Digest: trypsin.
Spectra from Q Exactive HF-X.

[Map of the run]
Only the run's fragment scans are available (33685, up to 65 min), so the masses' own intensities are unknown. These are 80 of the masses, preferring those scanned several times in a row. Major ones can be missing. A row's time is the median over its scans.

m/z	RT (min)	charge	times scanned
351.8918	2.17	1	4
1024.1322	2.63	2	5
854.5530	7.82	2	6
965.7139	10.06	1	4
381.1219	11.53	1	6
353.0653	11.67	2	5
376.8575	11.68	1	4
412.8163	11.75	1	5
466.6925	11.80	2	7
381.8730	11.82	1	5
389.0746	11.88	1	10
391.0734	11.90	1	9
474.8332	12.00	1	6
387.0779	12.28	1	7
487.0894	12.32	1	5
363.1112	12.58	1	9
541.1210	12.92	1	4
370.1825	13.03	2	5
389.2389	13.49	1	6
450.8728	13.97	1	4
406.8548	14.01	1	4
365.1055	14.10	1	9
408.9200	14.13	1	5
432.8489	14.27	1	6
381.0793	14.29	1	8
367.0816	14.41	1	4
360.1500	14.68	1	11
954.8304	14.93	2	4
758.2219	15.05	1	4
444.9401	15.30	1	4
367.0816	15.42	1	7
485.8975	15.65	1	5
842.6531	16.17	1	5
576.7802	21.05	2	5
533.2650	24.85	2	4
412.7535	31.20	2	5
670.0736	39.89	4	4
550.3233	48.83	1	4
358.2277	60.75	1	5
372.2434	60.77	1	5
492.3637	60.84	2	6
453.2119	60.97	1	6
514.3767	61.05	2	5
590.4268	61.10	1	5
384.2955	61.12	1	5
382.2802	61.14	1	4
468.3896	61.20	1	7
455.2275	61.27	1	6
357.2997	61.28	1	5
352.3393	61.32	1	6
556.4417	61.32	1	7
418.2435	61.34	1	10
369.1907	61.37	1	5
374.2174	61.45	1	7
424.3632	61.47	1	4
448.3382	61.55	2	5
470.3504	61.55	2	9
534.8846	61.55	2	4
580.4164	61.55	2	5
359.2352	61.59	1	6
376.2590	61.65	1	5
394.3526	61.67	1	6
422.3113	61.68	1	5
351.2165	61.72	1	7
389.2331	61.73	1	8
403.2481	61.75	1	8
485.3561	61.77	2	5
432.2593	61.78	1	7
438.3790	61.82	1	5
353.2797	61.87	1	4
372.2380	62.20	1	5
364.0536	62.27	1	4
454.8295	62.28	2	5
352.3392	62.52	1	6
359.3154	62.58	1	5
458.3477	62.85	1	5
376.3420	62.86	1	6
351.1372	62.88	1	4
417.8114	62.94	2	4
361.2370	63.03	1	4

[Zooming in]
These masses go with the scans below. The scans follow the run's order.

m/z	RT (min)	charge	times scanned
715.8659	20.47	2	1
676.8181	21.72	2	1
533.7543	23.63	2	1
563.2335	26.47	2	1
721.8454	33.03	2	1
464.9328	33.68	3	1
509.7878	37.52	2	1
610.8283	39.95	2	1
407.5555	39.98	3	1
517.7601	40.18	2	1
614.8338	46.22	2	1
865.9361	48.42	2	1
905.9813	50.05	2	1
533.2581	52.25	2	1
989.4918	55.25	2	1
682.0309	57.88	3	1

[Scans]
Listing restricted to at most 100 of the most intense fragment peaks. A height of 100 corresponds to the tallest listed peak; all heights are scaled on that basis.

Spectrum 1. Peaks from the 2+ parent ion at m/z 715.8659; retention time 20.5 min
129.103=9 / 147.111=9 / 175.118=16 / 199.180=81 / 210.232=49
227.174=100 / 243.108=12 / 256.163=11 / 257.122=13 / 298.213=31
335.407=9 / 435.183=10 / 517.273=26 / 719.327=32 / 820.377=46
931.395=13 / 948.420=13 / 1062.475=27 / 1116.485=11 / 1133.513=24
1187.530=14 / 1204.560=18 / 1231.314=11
Peak identities: y1+ +K (147.11) | y4+ +NQQ (517.27) | y6+ +SD (719.33) | y7+ +T (820.38) | y8+ +Q (948.42) | y9+ +N (1062.48) | y10+ +A (1133.51) | y11+ +A (1204.56) | b2+ +LL (227.17) | b3+ +A (298.21) | y1-H2O+ (129.10) | y8-NH3+ (931.40) | y10-NH3+ (1116.49) | y11-NH3+ (1187.53) | a2+ (199.18) | int(NQ) (243.11) | int(LAA) (256.16) | int(QQ) (257.12)
Peptide matches:
1. LLAANQTSDNQQK (prob. 0.99)

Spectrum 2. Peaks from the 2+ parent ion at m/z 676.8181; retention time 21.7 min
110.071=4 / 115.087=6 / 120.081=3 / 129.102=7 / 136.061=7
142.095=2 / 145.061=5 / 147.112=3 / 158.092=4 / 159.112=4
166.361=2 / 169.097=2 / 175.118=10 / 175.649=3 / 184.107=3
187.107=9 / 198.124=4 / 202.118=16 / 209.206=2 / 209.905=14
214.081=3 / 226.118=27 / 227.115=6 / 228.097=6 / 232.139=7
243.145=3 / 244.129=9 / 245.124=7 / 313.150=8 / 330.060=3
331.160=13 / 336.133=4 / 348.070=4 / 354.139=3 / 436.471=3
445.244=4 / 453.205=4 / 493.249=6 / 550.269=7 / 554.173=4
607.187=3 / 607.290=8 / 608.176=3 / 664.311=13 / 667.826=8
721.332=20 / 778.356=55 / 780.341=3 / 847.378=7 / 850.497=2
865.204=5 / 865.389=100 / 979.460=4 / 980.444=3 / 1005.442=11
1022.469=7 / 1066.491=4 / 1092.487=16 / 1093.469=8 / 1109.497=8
Peak identities: none
Peptide matches: none found

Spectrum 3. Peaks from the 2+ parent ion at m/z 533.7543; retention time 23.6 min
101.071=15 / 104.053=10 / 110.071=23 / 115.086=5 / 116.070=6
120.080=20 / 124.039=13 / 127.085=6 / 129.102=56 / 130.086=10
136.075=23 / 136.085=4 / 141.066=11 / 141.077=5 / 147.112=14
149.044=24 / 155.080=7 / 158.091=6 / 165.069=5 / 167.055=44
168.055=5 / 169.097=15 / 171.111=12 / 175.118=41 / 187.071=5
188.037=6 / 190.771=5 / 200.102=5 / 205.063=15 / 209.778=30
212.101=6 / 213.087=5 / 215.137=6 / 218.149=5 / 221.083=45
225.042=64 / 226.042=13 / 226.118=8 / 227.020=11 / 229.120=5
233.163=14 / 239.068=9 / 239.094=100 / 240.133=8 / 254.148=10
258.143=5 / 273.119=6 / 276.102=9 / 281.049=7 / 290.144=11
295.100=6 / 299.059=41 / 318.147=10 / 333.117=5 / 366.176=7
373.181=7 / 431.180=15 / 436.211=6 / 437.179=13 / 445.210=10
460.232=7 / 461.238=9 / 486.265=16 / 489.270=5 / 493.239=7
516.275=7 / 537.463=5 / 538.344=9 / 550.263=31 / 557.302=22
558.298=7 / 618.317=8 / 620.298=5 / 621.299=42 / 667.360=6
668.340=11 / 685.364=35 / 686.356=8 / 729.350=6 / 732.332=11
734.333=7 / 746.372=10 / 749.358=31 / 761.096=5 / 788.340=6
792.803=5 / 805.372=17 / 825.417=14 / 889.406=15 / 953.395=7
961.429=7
Peak identities: y1+ +R (175.12) | y2+ +D (290.14) | y3+ +M[Oxidation] (437.18) | y4+ +L (550.26) | y5+ +A (621.30) | y6+ +Q (749.36) | b2+ +LG (171.11) | b3+ +M[Oxidation] (318.15) | y1-NH3+ (158.09) | y2-NH3+ (273.12) | y3-CH4SO+ (373.18) | y4-CH4SO+ (486.27) | y5-CH4SO+ (557.30) | y6-CH4SO+ (685.36) | y6-NH3+ (732.33) | y6-H2O++ (366.18) | b3-CH4SO+ (254.15) | imm Q (101.07) | imm M (104.05)
Peptide matches:
1. LGM[Oxidation]QALM[Oxidation]DR (prob. 0.99)

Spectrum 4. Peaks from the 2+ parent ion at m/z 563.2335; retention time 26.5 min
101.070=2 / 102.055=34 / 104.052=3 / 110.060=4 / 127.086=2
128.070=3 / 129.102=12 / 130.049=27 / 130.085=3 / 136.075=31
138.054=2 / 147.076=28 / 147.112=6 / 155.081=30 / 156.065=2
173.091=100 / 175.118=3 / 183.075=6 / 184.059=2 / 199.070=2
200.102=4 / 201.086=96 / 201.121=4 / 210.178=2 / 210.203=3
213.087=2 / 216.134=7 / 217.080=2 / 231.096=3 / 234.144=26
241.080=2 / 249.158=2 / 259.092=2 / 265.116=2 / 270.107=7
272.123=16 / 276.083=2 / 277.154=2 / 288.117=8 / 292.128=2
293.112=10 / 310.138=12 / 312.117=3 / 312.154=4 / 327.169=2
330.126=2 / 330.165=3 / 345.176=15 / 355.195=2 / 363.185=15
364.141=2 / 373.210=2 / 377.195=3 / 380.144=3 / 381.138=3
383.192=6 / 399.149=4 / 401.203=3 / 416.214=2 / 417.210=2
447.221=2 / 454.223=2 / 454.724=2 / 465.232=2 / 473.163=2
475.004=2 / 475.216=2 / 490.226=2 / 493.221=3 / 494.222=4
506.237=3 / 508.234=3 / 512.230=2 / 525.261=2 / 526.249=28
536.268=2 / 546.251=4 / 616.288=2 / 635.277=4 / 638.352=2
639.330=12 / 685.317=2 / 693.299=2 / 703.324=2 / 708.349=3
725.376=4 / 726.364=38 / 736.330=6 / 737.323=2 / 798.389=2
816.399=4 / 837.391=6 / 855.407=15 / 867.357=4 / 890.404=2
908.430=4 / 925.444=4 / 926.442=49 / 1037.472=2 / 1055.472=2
Peak identities: y1+ +R (175.12) | y3+ +MA (377.20) | y4+ +E (506.24) | y5+ +E (635.28) | y6+ +T (736.33) | y7+ +M (867.36) | b2+ +EE (259.09) | b2-H2O+ (241.08) | b4-H2O+ (473.16) | a1+ (102.06) | a2+ (231.10) | imm M (104.05)
Peptide matches:
1. EEMTEEMAR (prob. 0.90)

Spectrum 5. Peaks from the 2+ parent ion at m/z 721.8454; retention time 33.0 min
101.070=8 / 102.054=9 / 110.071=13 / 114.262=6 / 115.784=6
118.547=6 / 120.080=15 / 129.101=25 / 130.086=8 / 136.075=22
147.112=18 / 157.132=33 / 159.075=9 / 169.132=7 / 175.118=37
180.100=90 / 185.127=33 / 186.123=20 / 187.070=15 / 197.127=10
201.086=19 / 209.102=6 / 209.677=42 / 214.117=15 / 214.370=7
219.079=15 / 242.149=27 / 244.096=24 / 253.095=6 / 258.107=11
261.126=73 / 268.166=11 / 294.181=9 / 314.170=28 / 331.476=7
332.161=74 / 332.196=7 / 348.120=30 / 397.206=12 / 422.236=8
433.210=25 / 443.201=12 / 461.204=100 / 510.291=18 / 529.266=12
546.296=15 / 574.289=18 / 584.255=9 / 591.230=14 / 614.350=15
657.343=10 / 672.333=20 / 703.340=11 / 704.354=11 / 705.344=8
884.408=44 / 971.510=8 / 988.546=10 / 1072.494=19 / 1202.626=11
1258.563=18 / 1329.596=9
Peak identities: y1+ +K (147.11) | y2+ +F (294.18) | y3+ +Q (422.24) | y5+ +SY (672.33) | y7+ +PD (884.41) | y9+ +ST (1072.49) | y11+ +GE (1258.56) | y12+ +A (1329.60) | b2+ +IA (185.13) | b3+ +G (242.15) | y1-H2O+ (129.10) | y1-NH3+ (130.09) | a2+ (157.13) | int(AGE) (258.11) | imm Q (101.07) | imm E (102.05) | imm F (120.08) | imm Y (136.08)
Peptide matches:
1. IAGESTPDSYQFK (prob. 0.99)

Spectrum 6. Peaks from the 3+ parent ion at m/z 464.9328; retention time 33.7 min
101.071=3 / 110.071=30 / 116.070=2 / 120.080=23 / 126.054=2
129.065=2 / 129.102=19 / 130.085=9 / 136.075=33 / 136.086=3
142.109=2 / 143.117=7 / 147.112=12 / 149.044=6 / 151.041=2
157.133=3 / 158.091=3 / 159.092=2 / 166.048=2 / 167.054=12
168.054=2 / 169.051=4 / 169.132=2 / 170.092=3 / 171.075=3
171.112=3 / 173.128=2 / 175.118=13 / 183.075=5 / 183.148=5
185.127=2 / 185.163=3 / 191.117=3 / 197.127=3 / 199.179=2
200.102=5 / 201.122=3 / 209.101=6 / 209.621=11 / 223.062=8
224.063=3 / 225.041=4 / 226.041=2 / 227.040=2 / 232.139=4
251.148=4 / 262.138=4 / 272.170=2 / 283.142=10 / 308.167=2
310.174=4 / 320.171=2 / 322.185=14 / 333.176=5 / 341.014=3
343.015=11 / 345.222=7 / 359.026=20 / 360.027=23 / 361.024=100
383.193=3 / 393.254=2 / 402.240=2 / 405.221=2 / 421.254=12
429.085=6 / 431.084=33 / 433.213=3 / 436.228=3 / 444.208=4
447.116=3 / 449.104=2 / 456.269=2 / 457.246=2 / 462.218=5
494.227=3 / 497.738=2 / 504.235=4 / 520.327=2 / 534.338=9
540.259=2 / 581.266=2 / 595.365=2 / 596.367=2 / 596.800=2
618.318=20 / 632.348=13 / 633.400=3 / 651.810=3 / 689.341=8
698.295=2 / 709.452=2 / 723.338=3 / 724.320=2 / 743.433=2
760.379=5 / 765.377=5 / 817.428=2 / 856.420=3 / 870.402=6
Peak identities: y1+ +K (147.11) | y2+ +D (262.14) | y3+ +A (333.18) | y4+ +E (462.22) | y7+ +GGI (689.34) | y8+ +A (760.38) | b2+ +IH (251.15) | b3+ +A (322.19) | b4+ +V (421.25) | b5+ +L (534.34) | b6+ +V (633.40) | y1-H2O+ (129.10) | y1-NH3+ (130.09) | y4-H2O+ (444.21) | imm H (110.07)
Peptide matches:
1. IHAVLVAGGIEADK (prob. 0.99)

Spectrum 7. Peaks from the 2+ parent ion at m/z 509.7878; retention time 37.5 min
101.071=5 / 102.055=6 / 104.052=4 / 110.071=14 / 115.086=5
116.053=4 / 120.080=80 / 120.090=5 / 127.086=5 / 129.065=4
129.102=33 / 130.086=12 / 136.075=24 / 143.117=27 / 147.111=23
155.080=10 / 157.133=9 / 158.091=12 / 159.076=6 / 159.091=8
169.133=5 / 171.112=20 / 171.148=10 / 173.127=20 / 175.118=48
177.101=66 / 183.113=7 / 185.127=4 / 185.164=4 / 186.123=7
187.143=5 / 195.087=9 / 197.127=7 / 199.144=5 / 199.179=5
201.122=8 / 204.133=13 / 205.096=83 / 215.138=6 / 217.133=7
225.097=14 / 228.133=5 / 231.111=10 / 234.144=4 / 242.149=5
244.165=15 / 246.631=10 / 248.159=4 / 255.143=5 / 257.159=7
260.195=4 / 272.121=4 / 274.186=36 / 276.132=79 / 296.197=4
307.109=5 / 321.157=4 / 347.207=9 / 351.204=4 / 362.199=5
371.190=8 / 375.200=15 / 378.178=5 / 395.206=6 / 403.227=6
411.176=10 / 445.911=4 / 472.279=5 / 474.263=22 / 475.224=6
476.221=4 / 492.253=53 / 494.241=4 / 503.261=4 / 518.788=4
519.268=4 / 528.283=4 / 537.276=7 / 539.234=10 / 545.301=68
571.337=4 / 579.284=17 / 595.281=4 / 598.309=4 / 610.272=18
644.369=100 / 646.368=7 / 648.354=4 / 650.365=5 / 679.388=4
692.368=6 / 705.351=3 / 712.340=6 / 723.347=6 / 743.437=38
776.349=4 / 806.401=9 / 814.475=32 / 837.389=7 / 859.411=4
Peak identities: y1+ +R (175.12) | y2+ +V (274.19) | y3+ +E (403.23) | y6+ +VAA (644.37) | y7+ +V (743.44) | y8+ +A (814.48) | b2+ +GF (205.10) | b3+ +A (276.13) | b4+ +V (375.20) | b5+ +V (474.26) | b6+ +A (545.30) | y1-NH3+ (158.09) | y2-NH3+ (257.16) | a2+ (177.10) | a4+ (347.21) | int(AV-CO) (143.12) | int(AV) (171.11) | int(VV-CO) (171.15) | int(VV) (199.14) | int(VAA) (242.15) | int(AAE) (272.12) | int(VAAE) (371.19) | imm E (102.06) | imm F (120.08)
Peptide matches:
1. GFAVVAAEVR (prob. 0.99)
Another precursor seems to contribute: SHWQALNLSPGYR, charge 3, m/z 510.26; its peaks: b2+ (225.10) | b3+ (411.18) | y4+ (492.25) | b4+ (539.23) | y5+ (579.28) | b5+ (610.27) | y6+ (692.37) | b6+ (723.35) | b7+ (837.39)

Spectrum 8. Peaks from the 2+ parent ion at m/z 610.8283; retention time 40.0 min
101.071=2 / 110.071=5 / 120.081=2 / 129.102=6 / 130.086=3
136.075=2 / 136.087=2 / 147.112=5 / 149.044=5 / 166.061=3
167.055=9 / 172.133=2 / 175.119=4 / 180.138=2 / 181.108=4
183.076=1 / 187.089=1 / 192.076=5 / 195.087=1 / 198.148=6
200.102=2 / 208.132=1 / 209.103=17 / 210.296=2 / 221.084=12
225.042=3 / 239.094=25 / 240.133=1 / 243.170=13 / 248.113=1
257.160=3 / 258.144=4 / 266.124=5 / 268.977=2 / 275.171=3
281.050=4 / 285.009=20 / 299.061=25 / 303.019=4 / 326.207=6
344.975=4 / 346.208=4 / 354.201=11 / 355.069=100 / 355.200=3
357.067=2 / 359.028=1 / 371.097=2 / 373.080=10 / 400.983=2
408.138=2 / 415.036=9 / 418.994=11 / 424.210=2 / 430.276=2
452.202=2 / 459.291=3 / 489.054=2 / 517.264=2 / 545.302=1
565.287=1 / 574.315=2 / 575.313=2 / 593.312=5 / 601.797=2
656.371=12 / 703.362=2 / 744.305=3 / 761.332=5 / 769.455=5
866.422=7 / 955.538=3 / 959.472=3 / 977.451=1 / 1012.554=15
Peak identities: y1+ +R (175.12) | y4+ +ALA (430.28) | y6+ +PE (656.37) | y7+ +L (769.46) | y8+ +W (955.54) | y9+ +G (1012.55) | y10++ +H (575.31) | b2+ +AH (209.10) | b3+ +G (266.12) | b4+ +W (452.20) | b5+ +L (565.29) | b3-H2O+ (248.11) | a2+ (181.11) | a4+ (424.21) | imm H (110.07)
Peptide matches:
1. AHGWLPEALAR (prob. 0.99)

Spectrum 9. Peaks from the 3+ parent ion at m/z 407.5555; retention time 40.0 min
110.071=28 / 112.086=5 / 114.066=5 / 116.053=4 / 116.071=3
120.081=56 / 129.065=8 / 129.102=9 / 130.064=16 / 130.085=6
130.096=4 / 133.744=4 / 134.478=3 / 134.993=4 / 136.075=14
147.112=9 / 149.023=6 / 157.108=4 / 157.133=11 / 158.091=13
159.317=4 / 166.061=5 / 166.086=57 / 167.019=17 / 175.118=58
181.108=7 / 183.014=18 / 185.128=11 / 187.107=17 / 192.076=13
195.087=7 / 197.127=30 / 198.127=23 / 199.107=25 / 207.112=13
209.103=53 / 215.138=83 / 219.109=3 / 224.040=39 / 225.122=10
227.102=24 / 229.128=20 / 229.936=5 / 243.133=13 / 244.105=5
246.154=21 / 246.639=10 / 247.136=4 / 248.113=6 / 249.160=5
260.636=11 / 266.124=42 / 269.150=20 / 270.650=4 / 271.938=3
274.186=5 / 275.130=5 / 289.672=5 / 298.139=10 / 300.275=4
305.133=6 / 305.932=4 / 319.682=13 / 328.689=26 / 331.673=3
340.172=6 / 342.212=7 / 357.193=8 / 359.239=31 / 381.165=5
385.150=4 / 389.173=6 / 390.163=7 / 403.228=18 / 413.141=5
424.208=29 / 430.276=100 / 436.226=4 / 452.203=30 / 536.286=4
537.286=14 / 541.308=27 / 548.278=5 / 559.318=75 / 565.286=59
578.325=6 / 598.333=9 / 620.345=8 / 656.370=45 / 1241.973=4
The same neutral mass as scan 8, at another charge and at about the same time. The peaks in common include scan 8's b2+, b3+, b4+, b5+, y1+, y4+ and y6+.
Peak identities: y1+ +R (175.12) | y2+ +A (246.15) | y3+ +L (359.24) | y4+ +A (430.28) | y5+ +E (559.32) | y6+ +P (656.37) | y6++ (328.69) | b2+ +AH (209.10) | b3+ +G (266.12) | b4+ +W (452.20) | b5+ +L (565.29) | b6++ +P (331.67) | y1-H2O+ (157.11) | y1-NH3+ (158.09) | y2-NH3+ (229.13) | y3-NH3+ (342.21) | y5-H2O+ (541.31) | y6-H2O++ (319.68) | b3-H2O+ (248.11) | a2+ (181.11) | a4+ (424.21) | int(AL-CO) (157.13) | int(AL) (185.13) | int(HG) (195.09) | int(PE-CO) (199.11) | int(PE) (227.10) | int(GW) (244.11) | int(PEA) (298.14) | int(GWL) (357.19) | int(HGW) (381.17) | imm H (110.07) | imm R-NH3 (112.09)
Peptide matches:
1. AHGWLPEALAR (prob. 0.99)

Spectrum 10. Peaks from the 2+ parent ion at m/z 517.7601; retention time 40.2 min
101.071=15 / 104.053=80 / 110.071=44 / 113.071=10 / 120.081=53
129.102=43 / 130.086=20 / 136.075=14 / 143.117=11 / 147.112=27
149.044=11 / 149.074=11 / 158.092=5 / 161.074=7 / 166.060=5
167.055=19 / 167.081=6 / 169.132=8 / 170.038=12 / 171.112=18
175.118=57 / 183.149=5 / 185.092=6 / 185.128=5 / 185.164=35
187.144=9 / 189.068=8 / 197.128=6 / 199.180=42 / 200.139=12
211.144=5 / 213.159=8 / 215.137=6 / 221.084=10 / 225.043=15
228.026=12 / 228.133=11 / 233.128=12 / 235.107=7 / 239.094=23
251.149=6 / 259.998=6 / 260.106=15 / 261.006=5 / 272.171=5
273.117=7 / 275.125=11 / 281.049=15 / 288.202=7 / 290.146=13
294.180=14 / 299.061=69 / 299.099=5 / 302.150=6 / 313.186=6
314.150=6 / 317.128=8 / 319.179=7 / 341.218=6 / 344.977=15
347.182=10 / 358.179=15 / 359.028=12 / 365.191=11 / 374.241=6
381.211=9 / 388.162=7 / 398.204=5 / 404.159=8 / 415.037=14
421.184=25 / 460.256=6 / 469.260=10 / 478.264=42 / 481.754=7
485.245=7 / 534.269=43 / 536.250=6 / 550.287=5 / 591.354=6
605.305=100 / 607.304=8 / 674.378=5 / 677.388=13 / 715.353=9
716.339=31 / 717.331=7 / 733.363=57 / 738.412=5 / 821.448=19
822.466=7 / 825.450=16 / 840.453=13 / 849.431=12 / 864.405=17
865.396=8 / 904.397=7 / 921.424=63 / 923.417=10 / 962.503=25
Relative to scan 3, this peptide measures about 31.99 Da lighter. Shared peaks include that scan's b2+, y1+ and y2+.
Peak identities: y1+ +R (175.12) | y2+ +D (290.15) | y3+ +M (421.18) | y4+ +L (534.27) | y5+ +A (605.31) | y6+ +Q (733.36) | y7+ +M (864.41) | y8+ +G (921.42) | b2+ +LG (171.11) | b3+ +M (302.15) | y1-NH3+ (158.09) | y2-NH3+ (273.12) | y3-NH3+ (404.16) | y6-H2O+ (715.35) | y6-NH3+ (716.34) | y6-H2O++ (358.18) | y8-NH3+ (904.40) | a2+ (143.12) | int(QAL) (313.19) | int(GMQ) (317.13) | int(GMQA) (388.16) | imm Q (101.07) | imm M (104.05)
Peptide matches:
1. LGMQALMDR (prob. 0.99)

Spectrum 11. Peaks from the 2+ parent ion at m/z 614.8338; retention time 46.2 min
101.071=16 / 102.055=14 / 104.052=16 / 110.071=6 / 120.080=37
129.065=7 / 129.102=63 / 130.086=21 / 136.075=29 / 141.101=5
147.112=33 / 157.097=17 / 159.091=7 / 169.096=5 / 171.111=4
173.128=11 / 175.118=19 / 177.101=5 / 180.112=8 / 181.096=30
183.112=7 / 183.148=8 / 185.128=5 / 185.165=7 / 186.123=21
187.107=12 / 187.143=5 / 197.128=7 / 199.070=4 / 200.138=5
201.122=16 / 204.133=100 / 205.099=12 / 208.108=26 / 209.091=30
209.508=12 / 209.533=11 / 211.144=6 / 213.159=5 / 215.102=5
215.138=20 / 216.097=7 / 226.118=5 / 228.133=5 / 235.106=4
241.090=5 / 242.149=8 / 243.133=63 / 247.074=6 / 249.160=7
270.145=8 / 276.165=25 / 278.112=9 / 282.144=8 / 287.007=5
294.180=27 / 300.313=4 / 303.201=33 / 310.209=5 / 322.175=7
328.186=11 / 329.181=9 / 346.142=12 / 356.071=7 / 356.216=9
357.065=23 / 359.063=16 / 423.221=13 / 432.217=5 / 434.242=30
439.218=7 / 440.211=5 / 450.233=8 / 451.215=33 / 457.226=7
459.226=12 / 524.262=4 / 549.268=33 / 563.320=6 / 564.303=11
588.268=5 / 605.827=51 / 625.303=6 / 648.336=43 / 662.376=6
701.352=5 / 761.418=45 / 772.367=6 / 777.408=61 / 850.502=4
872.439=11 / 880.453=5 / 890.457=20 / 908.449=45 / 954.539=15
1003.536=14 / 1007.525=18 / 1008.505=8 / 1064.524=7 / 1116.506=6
Peak identities: y1+ +K (147.11) | y2+ +G (204.13) | y3+ +V (303.20) | y4+ +M (434.24) | y5+ +D (549.27) | y6+ +V (648.34) | y7+ +L (761.42) | y8+ +E (890.46) | y9+ +L (1003.54) | b2+ +QP (226.12) | y1-H2O+ (129.10) | y1-NH3+ (130.09) | y2-H2O+ (186.12) | y2-NH3+ (187.11) | b2-H2O+ (208.11) | b2-NH3+ (209.09) | b3-NH3+ (322.18) | b4-H2O+ (450.23) | b4-NH3+ (451.22) | b5-H2O+ (563.32) | b5-NH3+ (564.30) | b7-H2O+ (777.41) | b8-H2O+ (908.45) | b9-H2O+ (1007.53) | b9-NH3+ (1008.51) | a1+ (101.07) | parent-H2O++ (605.83) | int(VG) (157.10) | int(PL-CO) (183.15) | int(LV-CO) (185.17) | int(PL) (211.14) | int(LV) (213.16) | int(VD) (215.10) | int(LE-CO) (215.14) | int(LE) (243.13) | int(DM) (247.07) | int(LVD) (328.19) | int(VDM) (346.14) | int(LEL) (356.22) | int(ELVD) (457.23) | int(LVDM) (459.23) | imm E (102.06) | imm M (104.05)
Peptide matches:
1. QPLELVDMVGK (prob. 0.99)

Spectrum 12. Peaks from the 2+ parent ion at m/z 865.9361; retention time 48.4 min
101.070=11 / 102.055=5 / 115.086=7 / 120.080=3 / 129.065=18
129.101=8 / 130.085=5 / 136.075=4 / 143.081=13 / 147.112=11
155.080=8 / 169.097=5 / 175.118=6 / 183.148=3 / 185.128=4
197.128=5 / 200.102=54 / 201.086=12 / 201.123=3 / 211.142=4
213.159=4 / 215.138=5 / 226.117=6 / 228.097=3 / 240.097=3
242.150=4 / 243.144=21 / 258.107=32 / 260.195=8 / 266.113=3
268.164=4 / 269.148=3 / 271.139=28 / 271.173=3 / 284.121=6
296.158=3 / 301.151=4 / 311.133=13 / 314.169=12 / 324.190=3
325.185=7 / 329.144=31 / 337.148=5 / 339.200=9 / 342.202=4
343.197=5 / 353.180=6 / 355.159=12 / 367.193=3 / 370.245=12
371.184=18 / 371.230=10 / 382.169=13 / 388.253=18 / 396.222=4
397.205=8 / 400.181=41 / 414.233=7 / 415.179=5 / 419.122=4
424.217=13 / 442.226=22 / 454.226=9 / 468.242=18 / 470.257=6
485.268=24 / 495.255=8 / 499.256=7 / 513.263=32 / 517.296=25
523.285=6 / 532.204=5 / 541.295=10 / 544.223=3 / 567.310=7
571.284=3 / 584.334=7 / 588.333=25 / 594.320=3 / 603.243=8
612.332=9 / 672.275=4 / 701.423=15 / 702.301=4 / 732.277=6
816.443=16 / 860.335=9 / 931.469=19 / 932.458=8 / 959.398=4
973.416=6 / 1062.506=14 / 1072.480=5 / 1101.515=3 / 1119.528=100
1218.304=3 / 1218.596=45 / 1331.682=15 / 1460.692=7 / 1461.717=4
Peak identities: y1+ +K (147.11) | y2+ +I (260.20) | y3+ +Q (388.25) | y4+ +E (517.30) | y5+ +A (588.33) | y7+ +DL (816.44) | y8+ +D (931.47) | y9+ +M (1062.51) | y10+ +G (1119.53) | y11+ +V (1218.60) | y12+ +L (1331.68) | b2+ +AA (143.08) | b3+ +G (200.10) | b4+ +A (271.14) | b5+ +E (400.18) | b6+ +L (513.26) | b7+ +V (612.33) | y1-H2O+ (129.10) | y1-NH3+ (130.09) | y3-H2O+ (370.25) | y3-NH3+ (371.23) | y10-H2O+ (1101.52) | b5-H2O+ (382.17) | b6-H2O+ (495.26) | b7-H2O+ (594.32) | a2+ (115.09) | a4+ (243.14) | a6+ (485.27) | a7+ (584.33) | int(AG) (129.07) | int(LA) (185.13) | int(AE) (201.09) | int(LV) (213.16) | int(EQ-H2O) (240.10) | int(QI) (242.15) | int(EQ) (258.11) | int(AEL-H2O) (296.16) | int(AEQ-H2O) (311.13) | int(AEL) (314.17) | int(ELV-H2O) (324.19) | int(AEQ) (329.14) | int(ELV) (342.20) | int(DDLA) (415.18) | int(GMDD) (419.12) | int(LAEQ) (442.23) | imm Q (101.07) | imm E (102.06)
Peptide matches:
1. AAGAELVGMDDLAEQIK (prob. 0.99)

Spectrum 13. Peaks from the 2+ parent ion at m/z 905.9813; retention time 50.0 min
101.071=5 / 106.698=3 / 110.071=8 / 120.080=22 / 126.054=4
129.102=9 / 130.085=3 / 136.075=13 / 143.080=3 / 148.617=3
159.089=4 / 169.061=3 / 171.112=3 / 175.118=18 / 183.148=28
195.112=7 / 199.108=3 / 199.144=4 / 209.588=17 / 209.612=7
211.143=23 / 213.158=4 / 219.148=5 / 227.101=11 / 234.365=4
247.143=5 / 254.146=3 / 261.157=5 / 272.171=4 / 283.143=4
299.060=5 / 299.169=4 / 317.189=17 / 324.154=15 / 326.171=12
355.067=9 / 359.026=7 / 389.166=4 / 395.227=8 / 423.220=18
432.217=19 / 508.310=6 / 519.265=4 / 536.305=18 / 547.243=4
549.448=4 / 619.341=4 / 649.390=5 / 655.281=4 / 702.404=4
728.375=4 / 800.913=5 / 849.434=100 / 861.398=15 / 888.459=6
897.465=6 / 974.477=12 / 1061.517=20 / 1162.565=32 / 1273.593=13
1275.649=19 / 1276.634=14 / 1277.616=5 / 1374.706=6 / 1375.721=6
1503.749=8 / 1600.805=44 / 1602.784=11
Peak identities: y1+ +R (175.12) | y3+ +AA (317.19) | y4+ +D (432.22) | y5+ +D (547.24) | y8+ +NSI (861.40) | y9+ +L (974.48) | y10+ +S (1061.52) | y11+ +T (1162.57) | y12+ +L (1275.65) | y13+ +V (1374.71) | y14+ +E (1503.75) | y15+ +P (1600.81) | y15++ (800.91) | y16++ +P (849.43) | b2+ +IP (211.14) | b5+ +PEV (536.31) | b6+ +L (649.39) | a2+ (183.15) | a5+ (508.31) | parent-NH3++ (897.47) | int(AA) (143.08) | int(PP) (195.11) | int(PE-CO) (199.11) | int(VL) (213.16) | int(PE) (227.10) | int(PPE) (324.15) | int(PEV) (326.17) | int(PPEV) (423.22) | y13+ iso1 (1375.72)
Peptide matches:
1. IPPEVLTSLNSIDDAAR (prob. 0.99)

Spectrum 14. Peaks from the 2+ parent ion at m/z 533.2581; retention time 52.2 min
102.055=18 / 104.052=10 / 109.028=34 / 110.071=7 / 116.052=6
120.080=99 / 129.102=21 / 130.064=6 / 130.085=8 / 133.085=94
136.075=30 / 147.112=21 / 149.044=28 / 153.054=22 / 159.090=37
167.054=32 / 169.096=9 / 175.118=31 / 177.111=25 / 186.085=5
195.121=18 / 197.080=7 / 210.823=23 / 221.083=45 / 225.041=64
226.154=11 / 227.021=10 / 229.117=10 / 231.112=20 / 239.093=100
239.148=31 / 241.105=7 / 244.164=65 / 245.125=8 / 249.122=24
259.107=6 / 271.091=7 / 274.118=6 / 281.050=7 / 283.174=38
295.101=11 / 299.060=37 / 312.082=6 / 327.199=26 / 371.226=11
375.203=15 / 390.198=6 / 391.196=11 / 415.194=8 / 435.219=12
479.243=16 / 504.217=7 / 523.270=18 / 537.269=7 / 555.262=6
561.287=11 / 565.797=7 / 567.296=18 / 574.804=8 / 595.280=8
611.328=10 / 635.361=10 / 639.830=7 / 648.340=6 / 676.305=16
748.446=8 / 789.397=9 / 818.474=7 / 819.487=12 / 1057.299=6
Peak identities: y1+ +K (147.11) | y2+ +P (244.16) | y3+ +M (375.20) | y4+ +W (561.29) | y5+ +D (676.31) | y6+ +L (789.40) | b3+ +EFL (390.20) | y1-H2O+ (129.10) | y1-NH3+ (130.09) | y2-H2O+ (226.15) | b2-H2O+ (259.11) | a1+ (102.06) | a2+ (249.12) | int(LDW) (415.19) | imm M (104.05) | imm F (120.08) | imm W (159.09)
Peptide matches:
1. EFLDWMPK (prob. 0.65)
2. EFIDWMPK (prob. 0.35)
Leucine and isoleucine cannot be told apart here.

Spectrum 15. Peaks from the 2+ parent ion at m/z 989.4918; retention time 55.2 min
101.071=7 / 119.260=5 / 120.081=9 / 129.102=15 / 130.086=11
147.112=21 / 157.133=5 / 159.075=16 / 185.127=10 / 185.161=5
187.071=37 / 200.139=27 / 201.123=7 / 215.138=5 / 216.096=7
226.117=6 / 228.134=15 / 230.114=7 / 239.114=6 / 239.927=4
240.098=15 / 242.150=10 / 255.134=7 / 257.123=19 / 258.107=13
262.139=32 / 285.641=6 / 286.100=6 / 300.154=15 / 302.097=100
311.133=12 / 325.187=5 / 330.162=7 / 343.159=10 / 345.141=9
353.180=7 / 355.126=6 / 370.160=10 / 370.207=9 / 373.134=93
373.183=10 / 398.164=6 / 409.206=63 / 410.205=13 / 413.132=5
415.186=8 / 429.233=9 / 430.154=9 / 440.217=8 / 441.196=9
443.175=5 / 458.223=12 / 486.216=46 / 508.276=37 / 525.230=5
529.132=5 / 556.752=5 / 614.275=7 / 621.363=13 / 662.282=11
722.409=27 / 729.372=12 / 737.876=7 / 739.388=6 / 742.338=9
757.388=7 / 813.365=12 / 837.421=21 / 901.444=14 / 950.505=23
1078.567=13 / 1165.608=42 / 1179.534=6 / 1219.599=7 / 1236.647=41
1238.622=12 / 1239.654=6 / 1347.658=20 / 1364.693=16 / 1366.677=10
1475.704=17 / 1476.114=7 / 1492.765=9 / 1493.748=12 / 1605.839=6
Peak identities: y1+ +K (147.11) | y2+ +D (262.14) | y3+ +F (409.21) | y4+ +V (508.28) | y5+ +L (621.36) | y6+ +T (722.41) | y7+ +D (837.42) | y8+ +L (950.51) | y9+ +Q (1078.57) | y10+ +S (1165.61) | y11+ +A (1236.65) | y12+ +Q (1364.69) | y13+ +Q (1492.77) | y14+ +L (1605.84) | b2+ +DA (187.07) | b3+ +D (302.10) | b4+ +A (373.13) | b5+ +L (486.22) | b6+ +Q (614.28) | b7+ +Q (742.34) | b8+ +A (813.37) | y1-H2O+ (129.10) | y1-NH3+ (130.09) | y11-NH3+ (1219.60) | y12-NH3+ (1347.66) | y13-H2O++ (737.88) | b4-H2O+ (355.13) | a2+ (159.08) | a4+ (345.14) | a5+ (458.22) | int(AL-CO) (157.13) | int(AL) (185.13) | int(TL) (215.14) | int(SQ) (216.10) | int(LQ) (242.15) | int(QQ) (257.12) | int(ADA) (258.11) | int(DAL) (300.15) | int(LDT) (330.16) | int(LQQ) (370.21) | int(DTLV) (429.23) | imm Q (101.07) | imm F (120.08)
Peptide matches:
1. DADALQQASQLDTLVFDK (prob. 0.99)

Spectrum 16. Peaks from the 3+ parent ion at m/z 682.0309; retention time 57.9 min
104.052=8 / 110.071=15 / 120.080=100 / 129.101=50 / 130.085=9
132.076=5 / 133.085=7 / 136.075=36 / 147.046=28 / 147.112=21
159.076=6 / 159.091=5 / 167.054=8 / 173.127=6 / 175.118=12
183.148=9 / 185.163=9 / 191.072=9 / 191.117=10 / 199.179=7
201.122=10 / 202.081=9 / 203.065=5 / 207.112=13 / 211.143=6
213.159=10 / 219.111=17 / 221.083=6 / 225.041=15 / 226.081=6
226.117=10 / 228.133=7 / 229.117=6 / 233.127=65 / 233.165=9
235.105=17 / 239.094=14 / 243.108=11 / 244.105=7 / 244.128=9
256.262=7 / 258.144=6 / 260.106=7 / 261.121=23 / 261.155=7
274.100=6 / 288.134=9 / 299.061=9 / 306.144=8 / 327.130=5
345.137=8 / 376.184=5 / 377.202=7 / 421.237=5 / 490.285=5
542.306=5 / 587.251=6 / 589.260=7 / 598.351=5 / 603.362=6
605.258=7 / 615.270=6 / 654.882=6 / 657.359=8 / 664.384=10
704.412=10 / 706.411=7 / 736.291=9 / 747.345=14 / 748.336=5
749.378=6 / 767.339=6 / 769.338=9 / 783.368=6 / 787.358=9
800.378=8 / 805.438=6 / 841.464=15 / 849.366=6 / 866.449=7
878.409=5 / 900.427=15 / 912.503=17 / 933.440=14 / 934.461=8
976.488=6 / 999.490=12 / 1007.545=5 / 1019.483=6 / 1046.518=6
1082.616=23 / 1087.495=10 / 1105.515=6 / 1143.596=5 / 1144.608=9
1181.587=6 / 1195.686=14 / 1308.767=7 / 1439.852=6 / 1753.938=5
Peak identities: y1+ +K (147.11) | y3+ +TE (377.20) | y4+ +L (490.29) | y5+ +L (603.36) | y6+ +T (704.41) | y7+ +H (841.46) | y7++ (421.24) | y8+ +A (912.50) | y10+ +GI (1082.62) | y11+ +I (1195.69) | y11++ (598.35) | y12+ +L (1308.77) | y12++ (654.88) | y13+ +M (1439.85) | b2+ +PY (261.12) | b6+ (605.26) | b7+ +M (736.29) | b8+ +L (849.37) | b10+ +IG (1019.48) | y1-H2O+ (129.10) | y1-NH3+ (130.09) | y2-H2O+ (258.14) | b2-H2O+ (243.11) | b6-H2O+ (587.25) | a2+ (233.13) | int(GAM) (260.11) | int(TDG) (274.10) | int(TDGA) (345.14) | imm M (104.05) | imm H (110.07) | imm Y (136.08)
Peptide matches:
1. PYTDGAMLIGIAHTLLTEK (prob. 0.99)

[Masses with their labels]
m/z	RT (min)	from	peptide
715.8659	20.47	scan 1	LLAANQTSDNQQK
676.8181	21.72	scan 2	not assigned
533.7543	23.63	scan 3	LGM[Oxidation]QALM[Oxidation]DR
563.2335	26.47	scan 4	EEMTEEMAR
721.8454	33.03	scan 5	IAGESTPDSYQFK
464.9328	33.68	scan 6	IHAVLVAGGIEADK
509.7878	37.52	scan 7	GFAVVAAEVR
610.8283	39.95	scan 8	AHGWLPEALAR
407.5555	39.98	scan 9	AHGWLPEALAR
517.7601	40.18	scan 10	LGMQALMDR
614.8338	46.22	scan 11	QPLELVDMVGK
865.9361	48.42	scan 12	AAGAELVGMDDLAEQIK
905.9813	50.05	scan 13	IPPEVLTSLNSIDDAAR
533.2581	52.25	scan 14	EFLDWMPK (I or L uncertain)
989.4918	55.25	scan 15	DADALQQASQLDTLVFDK
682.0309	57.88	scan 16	PYTDGAMLIGIAHTLLTEK